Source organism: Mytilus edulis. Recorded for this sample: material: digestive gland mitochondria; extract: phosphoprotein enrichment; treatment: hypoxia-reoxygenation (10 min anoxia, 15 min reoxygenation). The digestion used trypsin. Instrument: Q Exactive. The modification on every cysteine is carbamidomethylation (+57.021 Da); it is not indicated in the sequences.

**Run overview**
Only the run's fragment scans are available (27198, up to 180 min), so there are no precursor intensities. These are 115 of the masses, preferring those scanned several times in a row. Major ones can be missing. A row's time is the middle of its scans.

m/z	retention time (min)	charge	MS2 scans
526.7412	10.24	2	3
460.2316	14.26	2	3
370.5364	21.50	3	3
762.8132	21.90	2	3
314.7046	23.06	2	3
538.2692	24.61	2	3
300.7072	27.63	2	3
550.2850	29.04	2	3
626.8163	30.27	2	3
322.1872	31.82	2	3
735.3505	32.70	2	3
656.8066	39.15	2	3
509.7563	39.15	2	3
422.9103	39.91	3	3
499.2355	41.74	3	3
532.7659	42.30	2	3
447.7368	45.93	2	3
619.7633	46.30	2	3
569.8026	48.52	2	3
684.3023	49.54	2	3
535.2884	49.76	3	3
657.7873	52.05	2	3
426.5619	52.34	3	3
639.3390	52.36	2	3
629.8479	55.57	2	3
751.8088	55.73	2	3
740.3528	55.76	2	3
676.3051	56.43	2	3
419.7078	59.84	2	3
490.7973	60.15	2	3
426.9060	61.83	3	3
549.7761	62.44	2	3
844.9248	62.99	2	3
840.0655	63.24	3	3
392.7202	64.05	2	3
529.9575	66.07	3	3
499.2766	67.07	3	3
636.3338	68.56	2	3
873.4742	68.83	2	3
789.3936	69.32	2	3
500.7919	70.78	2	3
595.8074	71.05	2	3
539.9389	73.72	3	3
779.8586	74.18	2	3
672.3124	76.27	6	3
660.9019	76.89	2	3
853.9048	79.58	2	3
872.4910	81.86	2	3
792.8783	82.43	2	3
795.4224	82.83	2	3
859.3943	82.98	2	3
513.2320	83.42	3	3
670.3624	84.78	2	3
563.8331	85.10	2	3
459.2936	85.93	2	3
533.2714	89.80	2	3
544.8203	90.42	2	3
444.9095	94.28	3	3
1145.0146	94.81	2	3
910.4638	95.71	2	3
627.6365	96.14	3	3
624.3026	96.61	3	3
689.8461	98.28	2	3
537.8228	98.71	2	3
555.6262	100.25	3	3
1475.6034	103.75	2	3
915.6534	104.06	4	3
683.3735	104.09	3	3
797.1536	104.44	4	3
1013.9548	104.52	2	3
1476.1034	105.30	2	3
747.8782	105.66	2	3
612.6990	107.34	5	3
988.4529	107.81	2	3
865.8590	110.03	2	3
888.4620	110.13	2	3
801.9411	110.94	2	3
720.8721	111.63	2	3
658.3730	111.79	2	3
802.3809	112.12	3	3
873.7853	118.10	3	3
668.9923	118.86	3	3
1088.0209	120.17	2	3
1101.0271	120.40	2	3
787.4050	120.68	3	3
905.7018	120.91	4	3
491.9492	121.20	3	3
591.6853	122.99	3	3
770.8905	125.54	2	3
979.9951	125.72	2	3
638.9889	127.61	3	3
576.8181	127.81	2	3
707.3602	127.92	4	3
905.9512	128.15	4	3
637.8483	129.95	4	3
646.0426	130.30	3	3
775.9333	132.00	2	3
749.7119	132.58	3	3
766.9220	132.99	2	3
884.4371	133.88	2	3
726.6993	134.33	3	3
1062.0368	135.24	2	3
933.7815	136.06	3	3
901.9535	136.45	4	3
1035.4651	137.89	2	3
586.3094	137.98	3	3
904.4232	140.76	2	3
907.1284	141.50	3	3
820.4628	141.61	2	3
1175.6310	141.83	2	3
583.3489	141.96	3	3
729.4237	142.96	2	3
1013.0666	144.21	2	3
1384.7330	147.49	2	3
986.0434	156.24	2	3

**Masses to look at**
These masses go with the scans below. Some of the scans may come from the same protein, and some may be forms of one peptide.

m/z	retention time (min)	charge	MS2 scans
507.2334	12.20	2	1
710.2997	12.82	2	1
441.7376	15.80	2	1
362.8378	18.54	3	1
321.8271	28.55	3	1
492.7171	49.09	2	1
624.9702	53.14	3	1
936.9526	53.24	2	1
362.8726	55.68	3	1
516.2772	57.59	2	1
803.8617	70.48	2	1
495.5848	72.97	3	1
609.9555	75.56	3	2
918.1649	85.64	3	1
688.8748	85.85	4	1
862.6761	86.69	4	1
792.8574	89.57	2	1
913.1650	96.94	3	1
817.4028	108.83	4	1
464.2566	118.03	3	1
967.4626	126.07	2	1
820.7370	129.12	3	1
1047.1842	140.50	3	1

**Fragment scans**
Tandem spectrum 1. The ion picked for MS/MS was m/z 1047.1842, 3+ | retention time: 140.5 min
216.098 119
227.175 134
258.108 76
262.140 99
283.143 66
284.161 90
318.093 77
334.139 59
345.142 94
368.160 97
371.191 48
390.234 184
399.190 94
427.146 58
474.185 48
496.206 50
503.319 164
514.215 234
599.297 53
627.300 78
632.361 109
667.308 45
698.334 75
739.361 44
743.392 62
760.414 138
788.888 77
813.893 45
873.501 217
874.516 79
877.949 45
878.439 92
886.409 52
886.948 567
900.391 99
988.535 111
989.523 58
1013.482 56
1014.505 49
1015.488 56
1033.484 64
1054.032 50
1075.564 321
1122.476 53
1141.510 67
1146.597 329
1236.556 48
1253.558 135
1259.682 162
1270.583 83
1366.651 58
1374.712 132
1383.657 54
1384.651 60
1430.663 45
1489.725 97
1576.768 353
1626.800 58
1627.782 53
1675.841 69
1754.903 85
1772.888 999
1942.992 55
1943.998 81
Sequence: LLSQEEGEFYGIPVSDDLASDIQEIKDK selected as M+1, probability 0.99
Peak labels:
216.098 → internal-SQ
227.175 → b2
258.108 → internal-QE
262.140 → y2
284.161 → internal-PVS
318.093 → internal-SDD
334.139 → internal-GEF
345.142 → internal-SQE
368.160 → internal-FYG
371.191 → internal-IQE
390.234 → y3
399.190 → internal-PVSD
474.185 → internal-SQEE
503.319 → y4
514.215 → internal-PVSDD
627.300 → internal-PVSDDL
632.361 → y5
739.361 → b7-H2O
743.392 → y6-NH3
760.414 → y6
788.888 → y14^2
873.501 → y7
877.949 → y16-H2O^2
878.439 → y16-NH3^2
886.409 → b8
886.948 → y16^2
988.535 → y8
1033.484 → b9
1075.564 → y9
1146.597 → y10
1253.558 → b11
1259.682 → y11
1366.651 → b12
1374.712 → y12
1489.725 → y13
1576.768 → y14
1675.841 → y15
1772.888 → y16
1942.992 → y18
1943.998 → y18 iso1

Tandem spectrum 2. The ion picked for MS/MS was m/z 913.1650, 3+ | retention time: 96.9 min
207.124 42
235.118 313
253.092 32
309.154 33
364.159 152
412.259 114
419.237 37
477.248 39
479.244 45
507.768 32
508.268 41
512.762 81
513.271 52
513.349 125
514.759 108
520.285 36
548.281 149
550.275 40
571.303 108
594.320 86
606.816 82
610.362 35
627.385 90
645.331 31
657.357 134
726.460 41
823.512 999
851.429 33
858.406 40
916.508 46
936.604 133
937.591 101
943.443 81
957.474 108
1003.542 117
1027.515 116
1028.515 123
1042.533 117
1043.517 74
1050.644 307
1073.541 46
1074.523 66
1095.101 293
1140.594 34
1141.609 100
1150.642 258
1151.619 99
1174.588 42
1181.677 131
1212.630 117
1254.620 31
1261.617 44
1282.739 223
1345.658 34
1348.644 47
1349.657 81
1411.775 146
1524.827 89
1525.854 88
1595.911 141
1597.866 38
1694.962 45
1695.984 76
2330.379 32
Sequence: LAPHEPPNSVVALETMNLPVNPIKR selected as M+1, probability 0.99
Peak labels:
207.124 → internal-PH-CO
235.118 → internal-PH
309.154 → internal-PPN
364.159 → internal-PHE
412.259 → y7^2
419.237 → b4
512.762 → b10-H2O^2
513.349 → y4
520.285 → a5
548.281 → b5
571.303 → b11^2
594.320 → internal-PPNSVV
606.816 → b12^2
610.362 → y5-NH3
627.385 → y5
645.331 → b6
726.460 → y6
823.512 → y7
936.604 → y8
957.474 → b18^2
1042.533 → b10
1050.644 → y9
1095.101 → y20^2
1141.609 → b11
1150.642 → y21-H2O^2
1181.677 → y10
1212.630 → b12
1282.739 → y11
1411.775 → y12
1524.827 → y13
1595.911 → y14
1694.962 → y15

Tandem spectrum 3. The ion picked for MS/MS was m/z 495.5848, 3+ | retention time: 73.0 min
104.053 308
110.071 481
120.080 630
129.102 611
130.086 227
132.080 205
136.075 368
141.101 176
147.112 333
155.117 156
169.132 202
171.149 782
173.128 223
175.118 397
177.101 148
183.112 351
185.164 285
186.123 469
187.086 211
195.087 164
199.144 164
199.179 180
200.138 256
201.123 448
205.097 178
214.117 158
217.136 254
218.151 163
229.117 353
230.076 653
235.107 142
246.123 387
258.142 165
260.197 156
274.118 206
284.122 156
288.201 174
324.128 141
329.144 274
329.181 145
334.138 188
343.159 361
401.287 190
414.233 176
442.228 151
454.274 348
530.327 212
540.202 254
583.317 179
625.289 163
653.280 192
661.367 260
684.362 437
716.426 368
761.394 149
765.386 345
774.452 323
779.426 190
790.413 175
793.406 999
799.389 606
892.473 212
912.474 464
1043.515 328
Sequence: LDNVMLDTEGHIK, probability 0.99
Peak labels:
104.053 → Imm-M
110.071 → Imm-H
129.102 → y1-H2O
130.086 → y1-NH3
147.112 → y1
201.123 → a2
229.117 → b2
260.197 → y2
324.128 → internal-EGH
329.144 → internal-DNV
343.159 → b3
414.233 → a4
442.228 → b4
454.274 → y4
583.317 → y5
684.362 → y6
799.389 → y7
912.474 → y8
1043.515 → y9

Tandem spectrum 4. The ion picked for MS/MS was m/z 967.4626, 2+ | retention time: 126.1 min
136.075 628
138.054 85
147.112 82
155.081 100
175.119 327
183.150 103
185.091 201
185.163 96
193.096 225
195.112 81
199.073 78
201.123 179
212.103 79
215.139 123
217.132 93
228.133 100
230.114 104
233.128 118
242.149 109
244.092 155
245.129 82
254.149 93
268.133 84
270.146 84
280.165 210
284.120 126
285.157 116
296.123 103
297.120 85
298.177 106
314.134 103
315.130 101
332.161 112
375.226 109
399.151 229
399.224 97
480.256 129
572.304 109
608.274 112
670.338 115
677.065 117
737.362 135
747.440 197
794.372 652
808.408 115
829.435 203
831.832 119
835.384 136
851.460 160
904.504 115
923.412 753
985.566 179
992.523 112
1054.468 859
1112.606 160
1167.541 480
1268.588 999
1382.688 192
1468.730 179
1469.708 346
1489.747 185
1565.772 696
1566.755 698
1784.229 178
Sequence: GYFPSITLMEGGAETGFR selected as M+1, probability 0.99
Peak labels:
136.075 → Imm-Y
175.119 → y1
185.091 → internal-PS
193.096 → a2
201.123 → internal-SI
215.139 → internal-IT
217.132 → internal-FP-CO
244.092 → internal-EGG
245.129 → internal-FP
280.165 → internal-PSI-H2O
298.177 → internal-PSI
315.130 → internal-EGGA
332.161 → internal-FPS
399.224 → internal-PSIT
480.256 → y4
737.362 → y7
794.372 → y8
923.412 → y9
1054.468 → y10
1167.541 → y11
1268.588 → y12
1468.730 → y14
1565.772 → y15

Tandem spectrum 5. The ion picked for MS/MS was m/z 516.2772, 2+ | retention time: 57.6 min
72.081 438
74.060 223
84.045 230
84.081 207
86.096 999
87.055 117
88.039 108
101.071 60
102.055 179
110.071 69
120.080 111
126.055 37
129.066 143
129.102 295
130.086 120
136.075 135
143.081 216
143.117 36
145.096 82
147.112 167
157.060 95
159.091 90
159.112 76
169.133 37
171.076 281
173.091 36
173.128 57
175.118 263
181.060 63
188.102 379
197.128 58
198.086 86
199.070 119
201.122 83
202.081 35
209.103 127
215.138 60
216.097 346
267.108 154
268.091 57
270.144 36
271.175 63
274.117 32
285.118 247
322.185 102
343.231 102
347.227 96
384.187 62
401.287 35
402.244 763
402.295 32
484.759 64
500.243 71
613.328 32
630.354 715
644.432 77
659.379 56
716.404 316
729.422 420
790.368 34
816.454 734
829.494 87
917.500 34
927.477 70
Sequence: NTSVLDGGLR, probability 0.99
Peak labels:
72.081 → Imm-V
74.060 → Imm-T
86.096 → Imm-L/I
87.055 → a1
88.039 → Imm-D
175.118 → y1
188.102 → a2
198.086 → b2-H2O
199.070 → b2-NH3
216.097 → b2
271.175 → y2-NH3
285.118 → b3-H2O
384.187 → b4-H2O
402.244 → y4
500.243 → y5-NH3
613.328 → y6-NH3
630.354 → y6
729.422 → y7
816.454 → y8
917.500 → y9

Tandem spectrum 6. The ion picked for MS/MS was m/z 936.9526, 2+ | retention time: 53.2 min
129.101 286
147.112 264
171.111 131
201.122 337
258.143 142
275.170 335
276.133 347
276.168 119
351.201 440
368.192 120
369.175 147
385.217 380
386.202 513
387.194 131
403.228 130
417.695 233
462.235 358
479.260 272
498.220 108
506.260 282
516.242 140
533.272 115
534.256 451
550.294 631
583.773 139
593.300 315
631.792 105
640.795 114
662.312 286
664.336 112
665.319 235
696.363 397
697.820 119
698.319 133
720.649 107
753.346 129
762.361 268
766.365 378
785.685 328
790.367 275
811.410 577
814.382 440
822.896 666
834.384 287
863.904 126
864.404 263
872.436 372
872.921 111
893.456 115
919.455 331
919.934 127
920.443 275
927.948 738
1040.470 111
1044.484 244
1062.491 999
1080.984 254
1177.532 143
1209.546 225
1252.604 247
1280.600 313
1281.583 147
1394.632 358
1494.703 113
Sequence: EVPVRDHNDFANQGFK, probability 0.99
Peak labels:
129.101 → y1-H2O
147.112 → y1
201.122 → a2
276.168 → y2-H2O
351.201 → y3
462.235 → y4-NH3
479.260 → y4
593.300 → y5
631.792 → b11-H2O^2
640.795 → b11^2
664.336 → y6
696.363 → b6
697.820 → b12^2
698.319 → b12^2 iso1
753.346 → b13-NH3^2
790.367 → b14^2
811.410 → y7
814.382 → y14-NH3^2
822.896 → y14^2
863.904 → b15^2
872.436 → y15^2
927.948 → precursor-H2O^2
1040.470 → y9
1044.484 → b9-H2O
1062.491 → b9
1177.532 → y10
1209.546 → b10
1252.604 → a11
1280.600 → b11
1394.632 → b12

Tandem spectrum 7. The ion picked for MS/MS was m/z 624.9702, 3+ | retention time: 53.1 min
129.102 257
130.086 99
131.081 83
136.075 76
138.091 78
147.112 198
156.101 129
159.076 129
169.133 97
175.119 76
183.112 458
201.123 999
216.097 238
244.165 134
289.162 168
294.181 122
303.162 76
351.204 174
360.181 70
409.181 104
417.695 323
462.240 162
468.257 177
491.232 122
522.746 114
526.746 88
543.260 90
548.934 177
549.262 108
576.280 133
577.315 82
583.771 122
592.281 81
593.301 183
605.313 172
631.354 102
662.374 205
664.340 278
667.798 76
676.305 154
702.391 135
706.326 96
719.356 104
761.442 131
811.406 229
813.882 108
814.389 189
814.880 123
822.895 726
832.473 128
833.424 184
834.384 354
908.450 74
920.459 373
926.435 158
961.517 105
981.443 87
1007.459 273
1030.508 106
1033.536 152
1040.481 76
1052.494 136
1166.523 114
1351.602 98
Same neutral mass as scan 6, in a different charge state and at about the same time. Shared peaks include that scan's y1, y3, y5, y6, y7, y9 and y14^2.
Sequence: EVPVRDHNDFANQGFK, probability 0.99
Peak labels:
129.102 → y1-H2O
130.086 → y1-NH3
147.112 → y1
201.123 → a2
294.181 → y2
351.204 → y3
468.257 → internal-PVRD
522.746 → b9-H2O^2
548.934 → y14^3
576.280 → y5-NH3
593.301 → y5
605.313 → internal-PVRDH
664.340 → y6
719.356 → internal-PVRDHN
811.406 → y7
814.389 → y14-NH3^2
822.895 → y14^2
833.424 → b7
926.435 → y8
1040.481 → y9
Apparently also in the isolation window: SAEEAVTVVESK (2+), giving b2 159.076, y6 662.374, y7 761.442, y8 832.473, y9 961.517

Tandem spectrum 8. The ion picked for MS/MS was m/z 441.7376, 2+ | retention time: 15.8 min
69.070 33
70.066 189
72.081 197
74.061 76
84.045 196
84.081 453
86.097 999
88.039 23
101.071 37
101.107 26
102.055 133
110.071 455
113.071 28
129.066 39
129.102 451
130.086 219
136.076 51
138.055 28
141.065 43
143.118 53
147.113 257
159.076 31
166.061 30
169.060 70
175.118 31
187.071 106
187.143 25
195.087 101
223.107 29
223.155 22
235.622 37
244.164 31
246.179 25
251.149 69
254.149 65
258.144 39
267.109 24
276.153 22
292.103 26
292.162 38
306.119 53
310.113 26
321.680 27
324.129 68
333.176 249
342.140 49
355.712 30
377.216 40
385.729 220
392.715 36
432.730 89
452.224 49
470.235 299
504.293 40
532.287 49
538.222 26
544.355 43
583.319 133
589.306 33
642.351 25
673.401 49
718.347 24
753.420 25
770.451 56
Sequence: EGIIHGEK, probability 0.99
Peak labels:
84.045 → Imm-E-H2O
84.081 → Imm-K-NH3
86.097 → Imm-L/I
101.107 → Imm-K
102.055 → a1
110.071 → Imm-H
129.102 → y1-H2O
130.086 → y1-NH3
147.113 → y1
159.076 → a2
169.060 → b2-H2O
187.071 → b2
195.087 → internal-HG
223.155 → internal-IH-CO
235.622 → y4^2
251.149 → internal-IH
258.144 → y2-H2O
276.153 → y2
292.162 → y5^2
306.119 → internal-HGE-H2O
324.129 → internal-HGE
333.176 → y3
377.216 → y7^2
432.730 → precursor-H2O^2
452.224 → y4-H2O
470.235 → y4
532.287 → b5-H2O
583.319 → y5
589.306 → b6-H2O
718.347 → b7-H2O
753.420 → y7

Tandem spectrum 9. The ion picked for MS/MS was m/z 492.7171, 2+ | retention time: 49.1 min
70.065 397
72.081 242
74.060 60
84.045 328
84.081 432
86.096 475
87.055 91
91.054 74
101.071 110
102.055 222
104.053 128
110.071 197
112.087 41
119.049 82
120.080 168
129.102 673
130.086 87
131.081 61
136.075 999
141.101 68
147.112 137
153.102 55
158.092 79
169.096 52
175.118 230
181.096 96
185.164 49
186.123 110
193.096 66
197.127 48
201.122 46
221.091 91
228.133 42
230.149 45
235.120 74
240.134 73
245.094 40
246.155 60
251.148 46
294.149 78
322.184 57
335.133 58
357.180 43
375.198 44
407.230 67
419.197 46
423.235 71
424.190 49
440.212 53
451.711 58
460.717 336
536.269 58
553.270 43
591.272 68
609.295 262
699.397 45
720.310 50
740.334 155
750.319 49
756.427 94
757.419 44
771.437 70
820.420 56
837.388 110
Sequence: M[+15.9949]PMDATFR, probability 0.99
Peak labels:
70.065 → Imm-P
74.060 → Imm-T
104.053 → Imm-M
112.087 → Imm-R-NH3
120.080 → Imm-F
158.092 → y1-NH3
175.118 → y1
181.096 → b2-CH4SO
245.094 → b2
322.184 → y2
419.197 → y7^2
423.235 → y3
460.717 → precursor-CH4SO^2
609.295 → y5
740.334 → y6
837.388 → y7

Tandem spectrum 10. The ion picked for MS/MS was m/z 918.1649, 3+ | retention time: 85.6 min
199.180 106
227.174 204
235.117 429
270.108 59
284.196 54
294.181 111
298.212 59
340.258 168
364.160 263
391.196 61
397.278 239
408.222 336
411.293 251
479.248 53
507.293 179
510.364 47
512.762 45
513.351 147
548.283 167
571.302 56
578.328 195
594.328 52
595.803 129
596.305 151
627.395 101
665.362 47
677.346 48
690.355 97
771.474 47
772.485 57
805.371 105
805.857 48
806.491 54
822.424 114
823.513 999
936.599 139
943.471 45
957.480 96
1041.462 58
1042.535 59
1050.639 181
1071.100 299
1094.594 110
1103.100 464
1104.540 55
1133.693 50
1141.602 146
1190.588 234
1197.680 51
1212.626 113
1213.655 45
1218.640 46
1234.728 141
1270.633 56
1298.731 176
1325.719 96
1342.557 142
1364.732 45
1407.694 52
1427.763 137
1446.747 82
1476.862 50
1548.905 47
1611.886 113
Sequence: LAPHEPPNSVVALETM[+15.9949]NLPVNPIKR, probability 0.99
Peak labels:
284.196 → internal-VAL
364.160 → internal-PHE
408.222 → internal-PVNP
512.762 → b10-H2O^2
513.351 → y4
548.283 → b5
571.302 → b11^2
594.328 → internal-PPNSVV
627.395 → y5
806.491 → y7-NH3
823.513 → y7
936.599 → y8
943.471 → b9
1042.535 → b10
1050.639 → y9
1094.594 → y20-NH3^2
1103.100 → y20^2
1141.602 → b11
1197.680 → y10
1212.626 → b12
1234.728 → y11-CH4SO
1298.731 → y11
1325.719 → b13
1427.763 → y12
1476.862 → y13-CH4SO
1611.886 → y14

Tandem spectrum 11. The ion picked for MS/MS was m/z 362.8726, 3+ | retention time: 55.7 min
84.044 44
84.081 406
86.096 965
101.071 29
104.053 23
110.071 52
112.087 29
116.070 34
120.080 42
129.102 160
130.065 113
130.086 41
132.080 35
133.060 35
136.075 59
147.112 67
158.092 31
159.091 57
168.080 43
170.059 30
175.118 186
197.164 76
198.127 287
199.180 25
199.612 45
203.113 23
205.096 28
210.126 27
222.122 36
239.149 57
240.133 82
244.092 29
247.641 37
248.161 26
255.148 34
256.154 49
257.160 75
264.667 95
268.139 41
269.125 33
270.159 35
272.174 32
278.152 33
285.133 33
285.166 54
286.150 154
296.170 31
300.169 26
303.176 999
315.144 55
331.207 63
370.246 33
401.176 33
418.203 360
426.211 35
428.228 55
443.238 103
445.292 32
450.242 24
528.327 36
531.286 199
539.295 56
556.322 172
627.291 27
Sequence: KQWLLDQR, probability 0.99
Peak labels:
84.044 → Imm-Q-NH3
84.081 → Imm-K-NH3
86.096 → Imm-L/I
101.071 → Imm-Q
112.087 → Imm-R-NH3
120.080 → b2-H2O^2
158.092 → y1-NH3
159.091 → Imm-W
175.118 → y1
222.122 → b3^2
239.149 → b2-H2O
240.133 → b2-NH3
244.092 → internal-DQ
257.160 → b2
272.174 → internal-WL-CO
285.166 → y2-H2O
286.150 → y2-NH3
300.169 → internal-WL
303.176 → y2
315.144 → internal-QW
401.176 → y3-NH3
418.203 → y3
426.211 → b3-NH3
428.228 → internal-QWL
443.238 → b3
528.327 → a4
531.286 → y4
539.295 → b4-NH3
556.322 → b4

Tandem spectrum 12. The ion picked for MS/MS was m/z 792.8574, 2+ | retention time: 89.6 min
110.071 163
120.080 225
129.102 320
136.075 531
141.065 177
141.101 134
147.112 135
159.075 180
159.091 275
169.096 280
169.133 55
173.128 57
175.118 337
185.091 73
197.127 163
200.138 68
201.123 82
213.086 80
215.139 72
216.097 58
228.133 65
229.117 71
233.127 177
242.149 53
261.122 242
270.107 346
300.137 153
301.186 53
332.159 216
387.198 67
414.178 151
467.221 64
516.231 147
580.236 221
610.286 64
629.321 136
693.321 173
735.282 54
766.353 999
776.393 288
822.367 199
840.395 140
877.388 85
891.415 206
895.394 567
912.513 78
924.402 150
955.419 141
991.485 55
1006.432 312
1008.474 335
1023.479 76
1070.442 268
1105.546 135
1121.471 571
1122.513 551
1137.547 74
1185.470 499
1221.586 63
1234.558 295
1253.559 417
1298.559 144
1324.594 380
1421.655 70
Sequence: YPAMNIEPMAYER, probability 0.90
Peak labels:
136.075 → Imm-Y
175.118 → y1
233.127 → a2
261.122 → b2
300.137 → internal-PAM
332.159 → b3
414.178 → internal-PAMN
467.221 → y3
766.353 → y6
877.388 → y7-H2O
895.394 → y7
1008.474 → y8
1122.513 → y9
1253.559 → y10
1324.594 → y11
1421.655 → y12
Apparently also in the isolation window: GTELDDDFIEM[+15.9949]ER (2+), giving b2 159.075, b5 516.231, y4 580.236, y5 693.321, y7 955.419, b9 1006.432, y8 1070.442, y9 1185.470, y10 1298.559

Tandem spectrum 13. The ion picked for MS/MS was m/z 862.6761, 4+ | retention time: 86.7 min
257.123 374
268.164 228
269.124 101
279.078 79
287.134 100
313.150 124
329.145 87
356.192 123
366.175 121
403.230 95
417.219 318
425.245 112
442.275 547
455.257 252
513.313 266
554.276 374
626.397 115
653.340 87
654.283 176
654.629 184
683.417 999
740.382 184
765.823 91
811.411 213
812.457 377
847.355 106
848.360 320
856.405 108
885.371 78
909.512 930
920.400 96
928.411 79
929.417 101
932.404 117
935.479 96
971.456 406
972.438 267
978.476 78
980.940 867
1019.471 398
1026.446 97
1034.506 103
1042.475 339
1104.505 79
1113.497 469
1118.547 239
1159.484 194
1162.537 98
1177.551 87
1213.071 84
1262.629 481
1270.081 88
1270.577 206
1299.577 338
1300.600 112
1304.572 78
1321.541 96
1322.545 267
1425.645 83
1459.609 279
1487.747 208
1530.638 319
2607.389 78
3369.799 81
Sequence: NTALAEQIHTCSVPGHGISSYEANPEGLAPGLR selected as M+1, probability 0.50 or NTALAEQ[+0.9840]IHTCSVPGHGISSYEANPEGLAPGLR, probability 0.05
Peak labels, assuming the first:
268.164 → internal-PGL
269.124 → b3-H2O
287.134 → b3
329.145 → internal-AEQ
425.245 → y4-NH3
442.275 → y4
455.257 → y9^2
513.313 → y5
626.397 → y6
683.417 → y7
812.457 → y8
909.512 → y9
978.476 → b19-H2O^2

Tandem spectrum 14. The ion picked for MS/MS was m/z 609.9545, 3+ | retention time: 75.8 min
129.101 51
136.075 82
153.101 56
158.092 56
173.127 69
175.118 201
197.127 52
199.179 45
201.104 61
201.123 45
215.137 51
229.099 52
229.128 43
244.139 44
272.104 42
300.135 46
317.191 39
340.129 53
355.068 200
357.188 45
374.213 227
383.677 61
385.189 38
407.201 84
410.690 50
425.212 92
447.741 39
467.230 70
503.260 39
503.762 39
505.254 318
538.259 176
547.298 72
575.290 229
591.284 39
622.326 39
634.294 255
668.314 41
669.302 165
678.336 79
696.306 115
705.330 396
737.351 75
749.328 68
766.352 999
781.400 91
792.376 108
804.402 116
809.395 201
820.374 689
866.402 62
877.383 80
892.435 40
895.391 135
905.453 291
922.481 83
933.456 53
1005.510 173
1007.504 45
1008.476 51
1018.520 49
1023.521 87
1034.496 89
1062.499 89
Against scan 12, this peptide measures about 243.14 Da heavier. Recurring here: that scan's y1, y6, y7 and y8. Shifted by that mass: that scan's b3 to 575.290 (b5 here).
Sequence: SRYPAMNIEPMAYER, probability 0.99
Peak labels:
136.075 → Imm-Y
158.092 → y1-NH3
175.118 → y1
201.104 → internal-PM-CO
229.099 → internal-PM
244.139 → b2
300.135 → internal-PAM
383.677 → y6^2
407.201 → b3
410.690 → b7^2
538.259 → y4
547.298 → a5
575.290 → b5
669.302 → y5
749.328 → y6-NH3
766.352 → y6
792.376 → a7
820.374 → b7
877.383 → y7-H2O
895.391 → y7
933.456 → b8
1008.476 → y8
1034.496 → a9
1062.499 → b9

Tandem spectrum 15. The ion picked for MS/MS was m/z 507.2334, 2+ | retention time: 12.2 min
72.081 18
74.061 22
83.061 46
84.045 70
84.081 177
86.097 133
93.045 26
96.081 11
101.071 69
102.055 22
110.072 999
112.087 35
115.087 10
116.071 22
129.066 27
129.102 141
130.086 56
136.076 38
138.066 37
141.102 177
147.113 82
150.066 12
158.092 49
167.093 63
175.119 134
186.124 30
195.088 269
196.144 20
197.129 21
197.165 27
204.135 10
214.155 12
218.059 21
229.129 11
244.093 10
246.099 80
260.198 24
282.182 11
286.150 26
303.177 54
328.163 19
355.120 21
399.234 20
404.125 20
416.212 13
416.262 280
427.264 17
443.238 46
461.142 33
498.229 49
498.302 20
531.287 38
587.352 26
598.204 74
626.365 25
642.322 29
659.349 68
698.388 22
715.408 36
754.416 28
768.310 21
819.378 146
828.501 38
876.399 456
Sequence: HGCQDIGAR, probability 0.99
Peak labels:
84.045 → Imm-Q-NH3
86.097 → Imm-L/I
101.071 → Imm-Q
110.072 → Imm-H
112.087 → Imm-R-NH3
129.066 → internal-GA
158.092 → y1-NH3
167.093 → a2
175.119 → y1
195.088 → b2
218.059 → internal-GC
229.129 → y2-NH3
244.093 → internal-QD
286.150 → y3-NH3
303.177 → y3
355.120 → b3
399.234 → y4-NH3
404.125 → internal-CQD
416.262 → y4
461.142 → internal-GCQD
498.229 → precursor-H2O^2
531.287 → y5
598.204 → b5
642.322 → y6-NH3
659.349 → y6
768.310 → b7
819.378 → y7
876.399 → y8

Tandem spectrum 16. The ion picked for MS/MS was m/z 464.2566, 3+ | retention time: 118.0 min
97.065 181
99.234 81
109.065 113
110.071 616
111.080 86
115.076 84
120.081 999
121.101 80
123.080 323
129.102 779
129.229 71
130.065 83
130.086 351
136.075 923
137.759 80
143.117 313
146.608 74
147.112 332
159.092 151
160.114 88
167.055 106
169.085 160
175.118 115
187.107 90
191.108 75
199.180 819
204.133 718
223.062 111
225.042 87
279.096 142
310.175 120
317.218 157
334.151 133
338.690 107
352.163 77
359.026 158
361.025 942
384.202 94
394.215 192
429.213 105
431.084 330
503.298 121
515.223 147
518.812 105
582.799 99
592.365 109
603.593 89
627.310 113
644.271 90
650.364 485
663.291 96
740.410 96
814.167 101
Sequence: LLYDVHFWIGK, probability 0.99
Peak labels:
110.071 → Imm-H
120.081 → Imm-F
129.102 → y1-H2O
130.086 → y1-NH3
136.075 → Imm-Y
147.112 → y1
159.092 → Imm-W
187.107 → y2-NH3
199.180 → a2
204.133 → y2
279.096 → internal-YD
317.218 → y3
334.151 → internal-FW
352.163 → internal-DVH
384.202 → internal-VHF
394.215 → y6^2
503.298 → y4
515.223 → internal-YDVH
582.799 → y9^2
650.364 → y5

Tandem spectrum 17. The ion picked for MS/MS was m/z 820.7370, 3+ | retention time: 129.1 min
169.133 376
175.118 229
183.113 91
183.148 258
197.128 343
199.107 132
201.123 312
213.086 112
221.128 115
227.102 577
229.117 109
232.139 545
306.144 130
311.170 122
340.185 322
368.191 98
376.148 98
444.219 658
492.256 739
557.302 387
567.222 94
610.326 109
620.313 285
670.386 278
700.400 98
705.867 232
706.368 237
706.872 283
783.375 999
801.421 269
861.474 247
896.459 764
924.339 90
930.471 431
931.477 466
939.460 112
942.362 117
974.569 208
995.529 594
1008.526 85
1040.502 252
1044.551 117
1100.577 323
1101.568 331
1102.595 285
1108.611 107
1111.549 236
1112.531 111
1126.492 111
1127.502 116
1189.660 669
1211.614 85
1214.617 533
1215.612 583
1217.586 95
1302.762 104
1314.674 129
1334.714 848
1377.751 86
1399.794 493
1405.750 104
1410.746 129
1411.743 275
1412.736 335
Sequence: TFCGTPDYIAPEIVLYQPYGR, probability 0.99
Peak labels:
175.118 → y1
221.128 → a2
232.139 → y2
340.185 → internal-PEI
376.148 → internal-PDY
492.256 → y4
567.222 → b5
610.326 → y10-H2O^2
620.313 → y5
783.375 → y6
896.459 → y7
942.362 → b8
995.529 → y8
1108.611 → y9
1126.492 → b10
1127.502 → b10 iso1
1334.714 → y11
1405.750 → y12

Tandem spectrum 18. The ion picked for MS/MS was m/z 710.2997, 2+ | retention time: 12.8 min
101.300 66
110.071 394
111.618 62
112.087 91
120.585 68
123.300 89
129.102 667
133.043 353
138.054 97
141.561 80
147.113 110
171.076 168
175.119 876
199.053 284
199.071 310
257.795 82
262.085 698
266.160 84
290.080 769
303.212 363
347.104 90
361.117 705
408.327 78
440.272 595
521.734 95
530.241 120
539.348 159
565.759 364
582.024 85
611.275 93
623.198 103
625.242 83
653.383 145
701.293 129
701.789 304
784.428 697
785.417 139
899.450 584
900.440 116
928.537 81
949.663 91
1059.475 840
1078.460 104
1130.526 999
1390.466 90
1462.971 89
Sequence: CEACDMNVHKR, probability 0.99
Peak labels:
110.071 → Imm-H
112.087 → Imm-R-NH3
133.043 → a1
175.119 → y1
262.085 → a2
266.160 → internal-HK
290.080 → b2
303.212 → y2
347.104 → internal-ACD
361.117 → b3
440.272 → y3
521.734 → y8-NH3^2
530.241 → y8^2
539.348 → y4
565.759 → y9^2
653.383 → y5
701.293 → precursor-H2O^2
701.789 → precursor-NH3^2
784.428 → y6
899.450 → y7
1059.475 → y8
1130.526 → y9

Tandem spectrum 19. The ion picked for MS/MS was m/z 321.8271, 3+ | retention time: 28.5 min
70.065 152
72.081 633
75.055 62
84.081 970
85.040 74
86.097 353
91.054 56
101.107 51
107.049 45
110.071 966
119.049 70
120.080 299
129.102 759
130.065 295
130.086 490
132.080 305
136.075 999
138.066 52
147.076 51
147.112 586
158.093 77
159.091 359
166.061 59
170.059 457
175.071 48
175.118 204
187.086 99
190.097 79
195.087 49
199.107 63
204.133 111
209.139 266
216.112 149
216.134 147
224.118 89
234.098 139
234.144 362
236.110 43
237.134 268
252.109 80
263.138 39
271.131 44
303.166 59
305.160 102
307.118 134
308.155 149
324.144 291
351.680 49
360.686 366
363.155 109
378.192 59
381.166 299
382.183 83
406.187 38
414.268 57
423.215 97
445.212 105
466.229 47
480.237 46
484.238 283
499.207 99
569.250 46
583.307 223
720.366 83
Sequence: GWHVYSSK, probability 0.99
Peak labels:
72.081 → Imm-V
84.081 → Imm-K-NH3
101.107 → Imm-K
110.071 → Imm-H
129.102 → y1-H2O
130.086 → y1-NH3
136.075 → Imm-Y
147.076 → internal-SS-CO
147.112 → y1
159.091 → Imm-W
175.071 → internal-SS
209.139 → internal-HV-CO
216.112 → a2
216.134 → y2-H2O
234.144 → y2
237.134 → internal-HV
263.138 → internal-VY
303.166 → y3-H2O
324.144 → internal-WH
351.680 → y6-H2O^2
360.686 → y6^2
363.155 → b3-H2O
381.166 → b3
423.215 → internal-WHV
445.212 → y7-NH3^2
466.229 → y4-H2O
480.237 → b4
484.238 → y4
583.307 → y5
720.366 → y6

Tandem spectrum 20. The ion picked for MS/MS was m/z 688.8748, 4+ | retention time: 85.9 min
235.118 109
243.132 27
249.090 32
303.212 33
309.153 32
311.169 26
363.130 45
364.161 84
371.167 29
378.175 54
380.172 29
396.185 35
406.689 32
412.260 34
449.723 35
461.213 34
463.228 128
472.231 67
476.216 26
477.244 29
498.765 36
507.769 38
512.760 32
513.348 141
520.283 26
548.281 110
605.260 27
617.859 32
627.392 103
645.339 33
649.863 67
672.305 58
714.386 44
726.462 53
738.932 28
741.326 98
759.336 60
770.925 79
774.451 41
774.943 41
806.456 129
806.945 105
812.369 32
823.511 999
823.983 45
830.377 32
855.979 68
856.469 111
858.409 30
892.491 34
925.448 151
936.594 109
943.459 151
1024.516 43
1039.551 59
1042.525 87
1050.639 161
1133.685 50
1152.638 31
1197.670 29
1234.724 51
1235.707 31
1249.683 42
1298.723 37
Same neutral mass as scan 10, in a different charge state and at about the same time. Shared peaks include that scan's b10, y4, y5, y7, y8, y9, y10 and y11.
Sequence: LAPHEPPNSVVALETM[+15.9949]NLPVNPIKR, probability 0.99
Peak labels:
235.118 → internal-PH
243.132 → internal-LE
249.090 → internal-TM[+15.9949]
303.212 → y2
309.153 → internal-PPN
311.169 → internal-PVN
363.130 → internal-TM[+15.9949]N
364.161 → internal-PHE
396.185 → internal-PPNS
412.260 → y7^2
461.213 → internal-PHEP
463.228 → b9-H2O^2
472.231 → b9^2
476.216 → internal-TM[+15.9949]NL
512.760 → b10-H2O^2
513.348 → y4
520.283 → a5
548.281 → b5
627.392 → y5
645.339 → b6
649.863 → y11^2
672.305 → internal-PHEPPN
714.386 → y12^2
726.462 → y6
738.932 → y13-CH4SO^2
770.925 → y13^2
823.511 → y7
823.983 → y15-CH4SO^2
855.979 → y15^2
925.448 → b9-H2O
936.594 → y8
943.459 → b9
1024.516 → b10-H2O
1042.525 → b10
1050.639 → y9
1197.670 → y10
1234.724 → y11-CH4SO
1298.723 → y11

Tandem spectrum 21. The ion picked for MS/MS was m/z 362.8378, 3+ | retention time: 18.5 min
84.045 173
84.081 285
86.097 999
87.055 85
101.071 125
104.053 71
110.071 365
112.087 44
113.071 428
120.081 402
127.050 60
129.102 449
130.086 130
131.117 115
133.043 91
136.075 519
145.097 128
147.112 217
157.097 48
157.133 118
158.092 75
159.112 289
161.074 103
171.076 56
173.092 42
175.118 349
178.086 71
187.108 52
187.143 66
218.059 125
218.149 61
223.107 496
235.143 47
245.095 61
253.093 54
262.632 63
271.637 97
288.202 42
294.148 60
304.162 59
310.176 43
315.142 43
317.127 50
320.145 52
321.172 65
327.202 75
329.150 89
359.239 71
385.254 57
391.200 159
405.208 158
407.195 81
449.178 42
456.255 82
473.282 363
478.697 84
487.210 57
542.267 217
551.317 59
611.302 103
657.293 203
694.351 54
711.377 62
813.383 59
Sequence: LCGVDHTER, probability 0.99
Peak labels:
84.045 → Imm-E-H2O
86.097 → Imm-L/I
110.071 → Imm-H
112.087 → Imm-R-NH3
133.043 → Imm-C(cam)
158.092 → y1-NH3
175.118 → y1
262.632 → y4-H2O^2
271.637 → y4^2
304.162 → y2
317.127 → internal-CGV
320.145 → y5-H2O^2
329.150 → y5^2
405.208 → y3
407.195 → y7^2
478.697 → y8-NH3^2
487.210 → y8^2
542.267 → y4
657.293 → y5
813.383 → y7

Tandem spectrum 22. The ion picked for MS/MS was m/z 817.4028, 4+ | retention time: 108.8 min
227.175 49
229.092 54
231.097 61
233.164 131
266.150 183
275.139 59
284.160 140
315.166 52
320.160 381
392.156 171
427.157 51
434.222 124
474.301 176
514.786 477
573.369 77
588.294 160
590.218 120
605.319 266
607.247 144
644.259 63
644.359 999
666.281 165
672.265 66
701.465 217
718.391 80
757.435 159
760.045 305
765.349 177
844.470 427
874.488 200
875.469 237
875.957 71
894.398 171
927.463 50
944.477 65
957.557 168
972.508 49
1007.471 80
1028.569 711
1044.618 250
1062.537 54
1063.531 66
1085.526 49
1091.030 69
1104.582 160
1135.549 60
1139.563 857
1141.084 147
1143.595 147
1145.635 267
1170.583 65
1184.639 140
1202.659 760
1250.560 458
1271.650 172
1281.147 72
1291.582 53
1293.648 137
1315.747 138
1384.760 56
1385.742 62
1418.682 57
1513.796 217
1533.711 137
Sequence: NTNNYVPSVPGWGMHVEIQDPDDKVVLSR, probability 0.99
Peak labels:
266.150 → internal-VPS-H2O
284.160 → internal-VPS
392.156 → internal-NNY
427.157 → b4-NH3
474.301 → y4
514.786 → y9^2
573.369 → y5
590.218 → b5-NH3
607.247 → b5
666.281 → internal-PGWGMH
701.465 → y6
760.045 → y20^3
875.469 → y15^2
1028.569 → y9
1062.537 → y18^2
1091.030 → y19^2
1139.563 → y20^2
1143.595 → y10
1271.650 → y11
1281.147 → y23^2
1384.760 → y12
1513.796 → y13

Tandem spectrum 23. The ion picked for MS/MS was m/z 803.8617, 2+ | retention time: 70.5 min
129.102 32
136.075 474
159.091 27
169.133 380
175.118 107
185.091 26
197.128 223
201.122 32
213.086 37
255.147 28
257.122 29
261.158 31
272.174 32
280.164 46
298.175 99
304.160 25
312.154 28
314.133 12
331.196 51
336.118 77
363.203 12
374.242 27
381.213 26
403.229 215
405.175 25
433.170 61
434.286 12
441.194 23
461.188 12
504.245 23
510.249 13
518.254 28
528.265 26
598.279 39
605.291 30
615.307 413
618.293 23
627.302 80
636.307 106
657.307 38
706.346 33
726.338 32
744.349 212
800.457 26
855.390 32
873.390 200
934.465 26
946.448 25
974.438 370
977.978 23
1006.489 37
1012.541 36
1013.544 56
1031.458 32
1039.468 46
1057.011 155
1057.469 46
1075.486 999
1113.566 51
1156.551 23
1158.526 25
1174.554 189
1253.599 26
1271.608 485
Sequence: DGYPVTTEEPDVER, probability 0.99
Peak labels:
136.075 → Imm-Y
169.133 → internal-PV-CO
175.118 → y1
185.091 → internal-PD-CO
197.128 → internal-PV
201.122 → internal-VT
213.086 → internal-PD
280.164 → internal-PVT-H2O
298.175 → internal-PVT
304.160 → y2
312.154 → internal-PDV
336.118 → b3
403.229 → y3
405.175 → a4
433.170 → b4
441.194 → internal-EPDV
461.188 → internal-TTEE
518.254 → y4
528.265 → internal-PVTTE
598.279 → y5-NH3
615.307 → y5
627.302 → y11-H2O^2
636.307 → y11^2
657.307 → internal-PVTTEE
726.338 → y6-H2O
744.349 → y6
873.390 → y7
974.438 → y8
1057.469 → y9-H2O
1075.486 → y9
1156.551 → y10-H2O
1174.554 → y10
1253.599 → y11-H2O
1271.608 → y11

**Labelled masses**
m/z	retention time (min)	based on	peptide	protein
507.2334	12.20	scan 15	HGCQDIGAR	Inosine-5'-monophosphate dehydrogenase (A0A8S3QF96)
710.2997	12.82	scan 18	CEACDMNVHKR	protein kinase C (A0A8S3U3G8)
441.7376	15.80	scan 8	EGIIHGEK	protein kinase C (A0A8S3U3G8)
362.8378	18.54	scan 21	LCGVDHTER	protein kinase C (A0A8S3U3G8)
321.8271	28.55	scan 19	GWHVYSSK	NDUFB6 (A0A8S3R5L2)
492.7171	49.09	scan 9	M[+15.9949]PMDATFR	NDUFB6 (A0A8S3R5L2)
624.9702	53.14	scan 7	EVPVRDHNDFANQGFK	NDUFB6 (A0A8S3R5L2)
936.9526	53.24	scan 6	EVPVRDHNDFANQGFK	NDUFB6 (A0A8S3R5L2)
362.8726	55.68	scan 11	KQWLLDQR	NDUFB6 (A0A8S3R5L2)
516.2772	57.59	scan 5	NTSVLDGGLR	TST (A0A8S3TKD5)
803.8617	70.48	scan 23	DGYPVTTEEPDVER	TST (A0A8S3TKD5)
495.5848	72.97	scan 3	LDNVMLDTEGHIK	protein kinase C (A0A8S3U3G8)
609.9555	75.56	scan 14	SRYPAMNIEPMAYER	NDUFB6 (A0A8S3R5L2)
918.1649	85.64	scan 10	LAPHEPPNSVVALETM[+15.9949]NLPVNPIKR	NDUFB6 (A0A8S3R5L2)
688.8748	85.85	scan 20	LAPHEPPNSVVALETM[+15.9949]NLPVNPIKR	NDUFB6 (A0A8S3R5L2)
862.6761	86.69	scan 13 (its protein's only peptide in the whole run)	NTALAEQIHTCSVPGHGISSYEANPEGLAPGLR selected as M+1 (only a guess)	ENTPD1_3_8 (A0A8S3TTD0), if the peptide is right (rests on one peptide)
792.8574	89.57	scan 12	YPAMNIEPMAYER	NDUFB6 (A0A8S3R5L2)
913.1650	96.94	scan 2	LAPHEPPNSVVALETMNLPVNPIKR selected as M+1	NDUFB6 (A0A8S3R5L2)
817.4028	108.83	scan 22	NTNNYVPSVPGWGMHVEIQDPDDKVVLSR	TMED4_9_11 (A0A8S3TF10)
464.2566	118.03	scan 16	LLYDVHFWIGK	Actin-modulator (A0A8S3R204)
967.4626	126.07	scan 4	GYFPSITLMEGGAETGFR selected as M+1	Actin-modulator (A0A8S3R204)
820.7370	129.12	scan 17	TFCGTPDYIAPEIVLYQPYGR	protein kinase C (A0A8S3U3G8)
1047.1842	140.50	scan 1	LLSQEEGEFYGIPVSDDLASDIQEIKDK selected as M+1	protein kinase C (A0A8S3U3G8)

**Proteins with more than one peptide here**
- Scans 1, 3, 8, 17, 18 and 21: 6 peptides of protein kinase C (MEDL_52738, A0A8S3U3G8). These scans cover residues 47-57, 65-73, 192-219, 412-424, 433-440 and 444-464 of its 607 residues.
- Scans 2, 6, 7, 9, 10, 11, 12, 14, 19 and 20: 7 peptides of NDUFB6 (MEDL_17043, A0A8S3R5L2). These scans cover residues 32-46, 63-95, 99-106, 153-160 and 168-183 of its 201 residues.
- Scans 4 and 16: 2 peptides of Actin-modulator (MEDL_13894, A0A8S3R204). These scans cover residues 89-99 and 140-157 of its 368 residues.
- Scans 5 and 23: 2 peptides of TST (MEDL_46902, A0A8S3TKD5). These scans cover residues 126-135 and 140-153 of its 286 residues.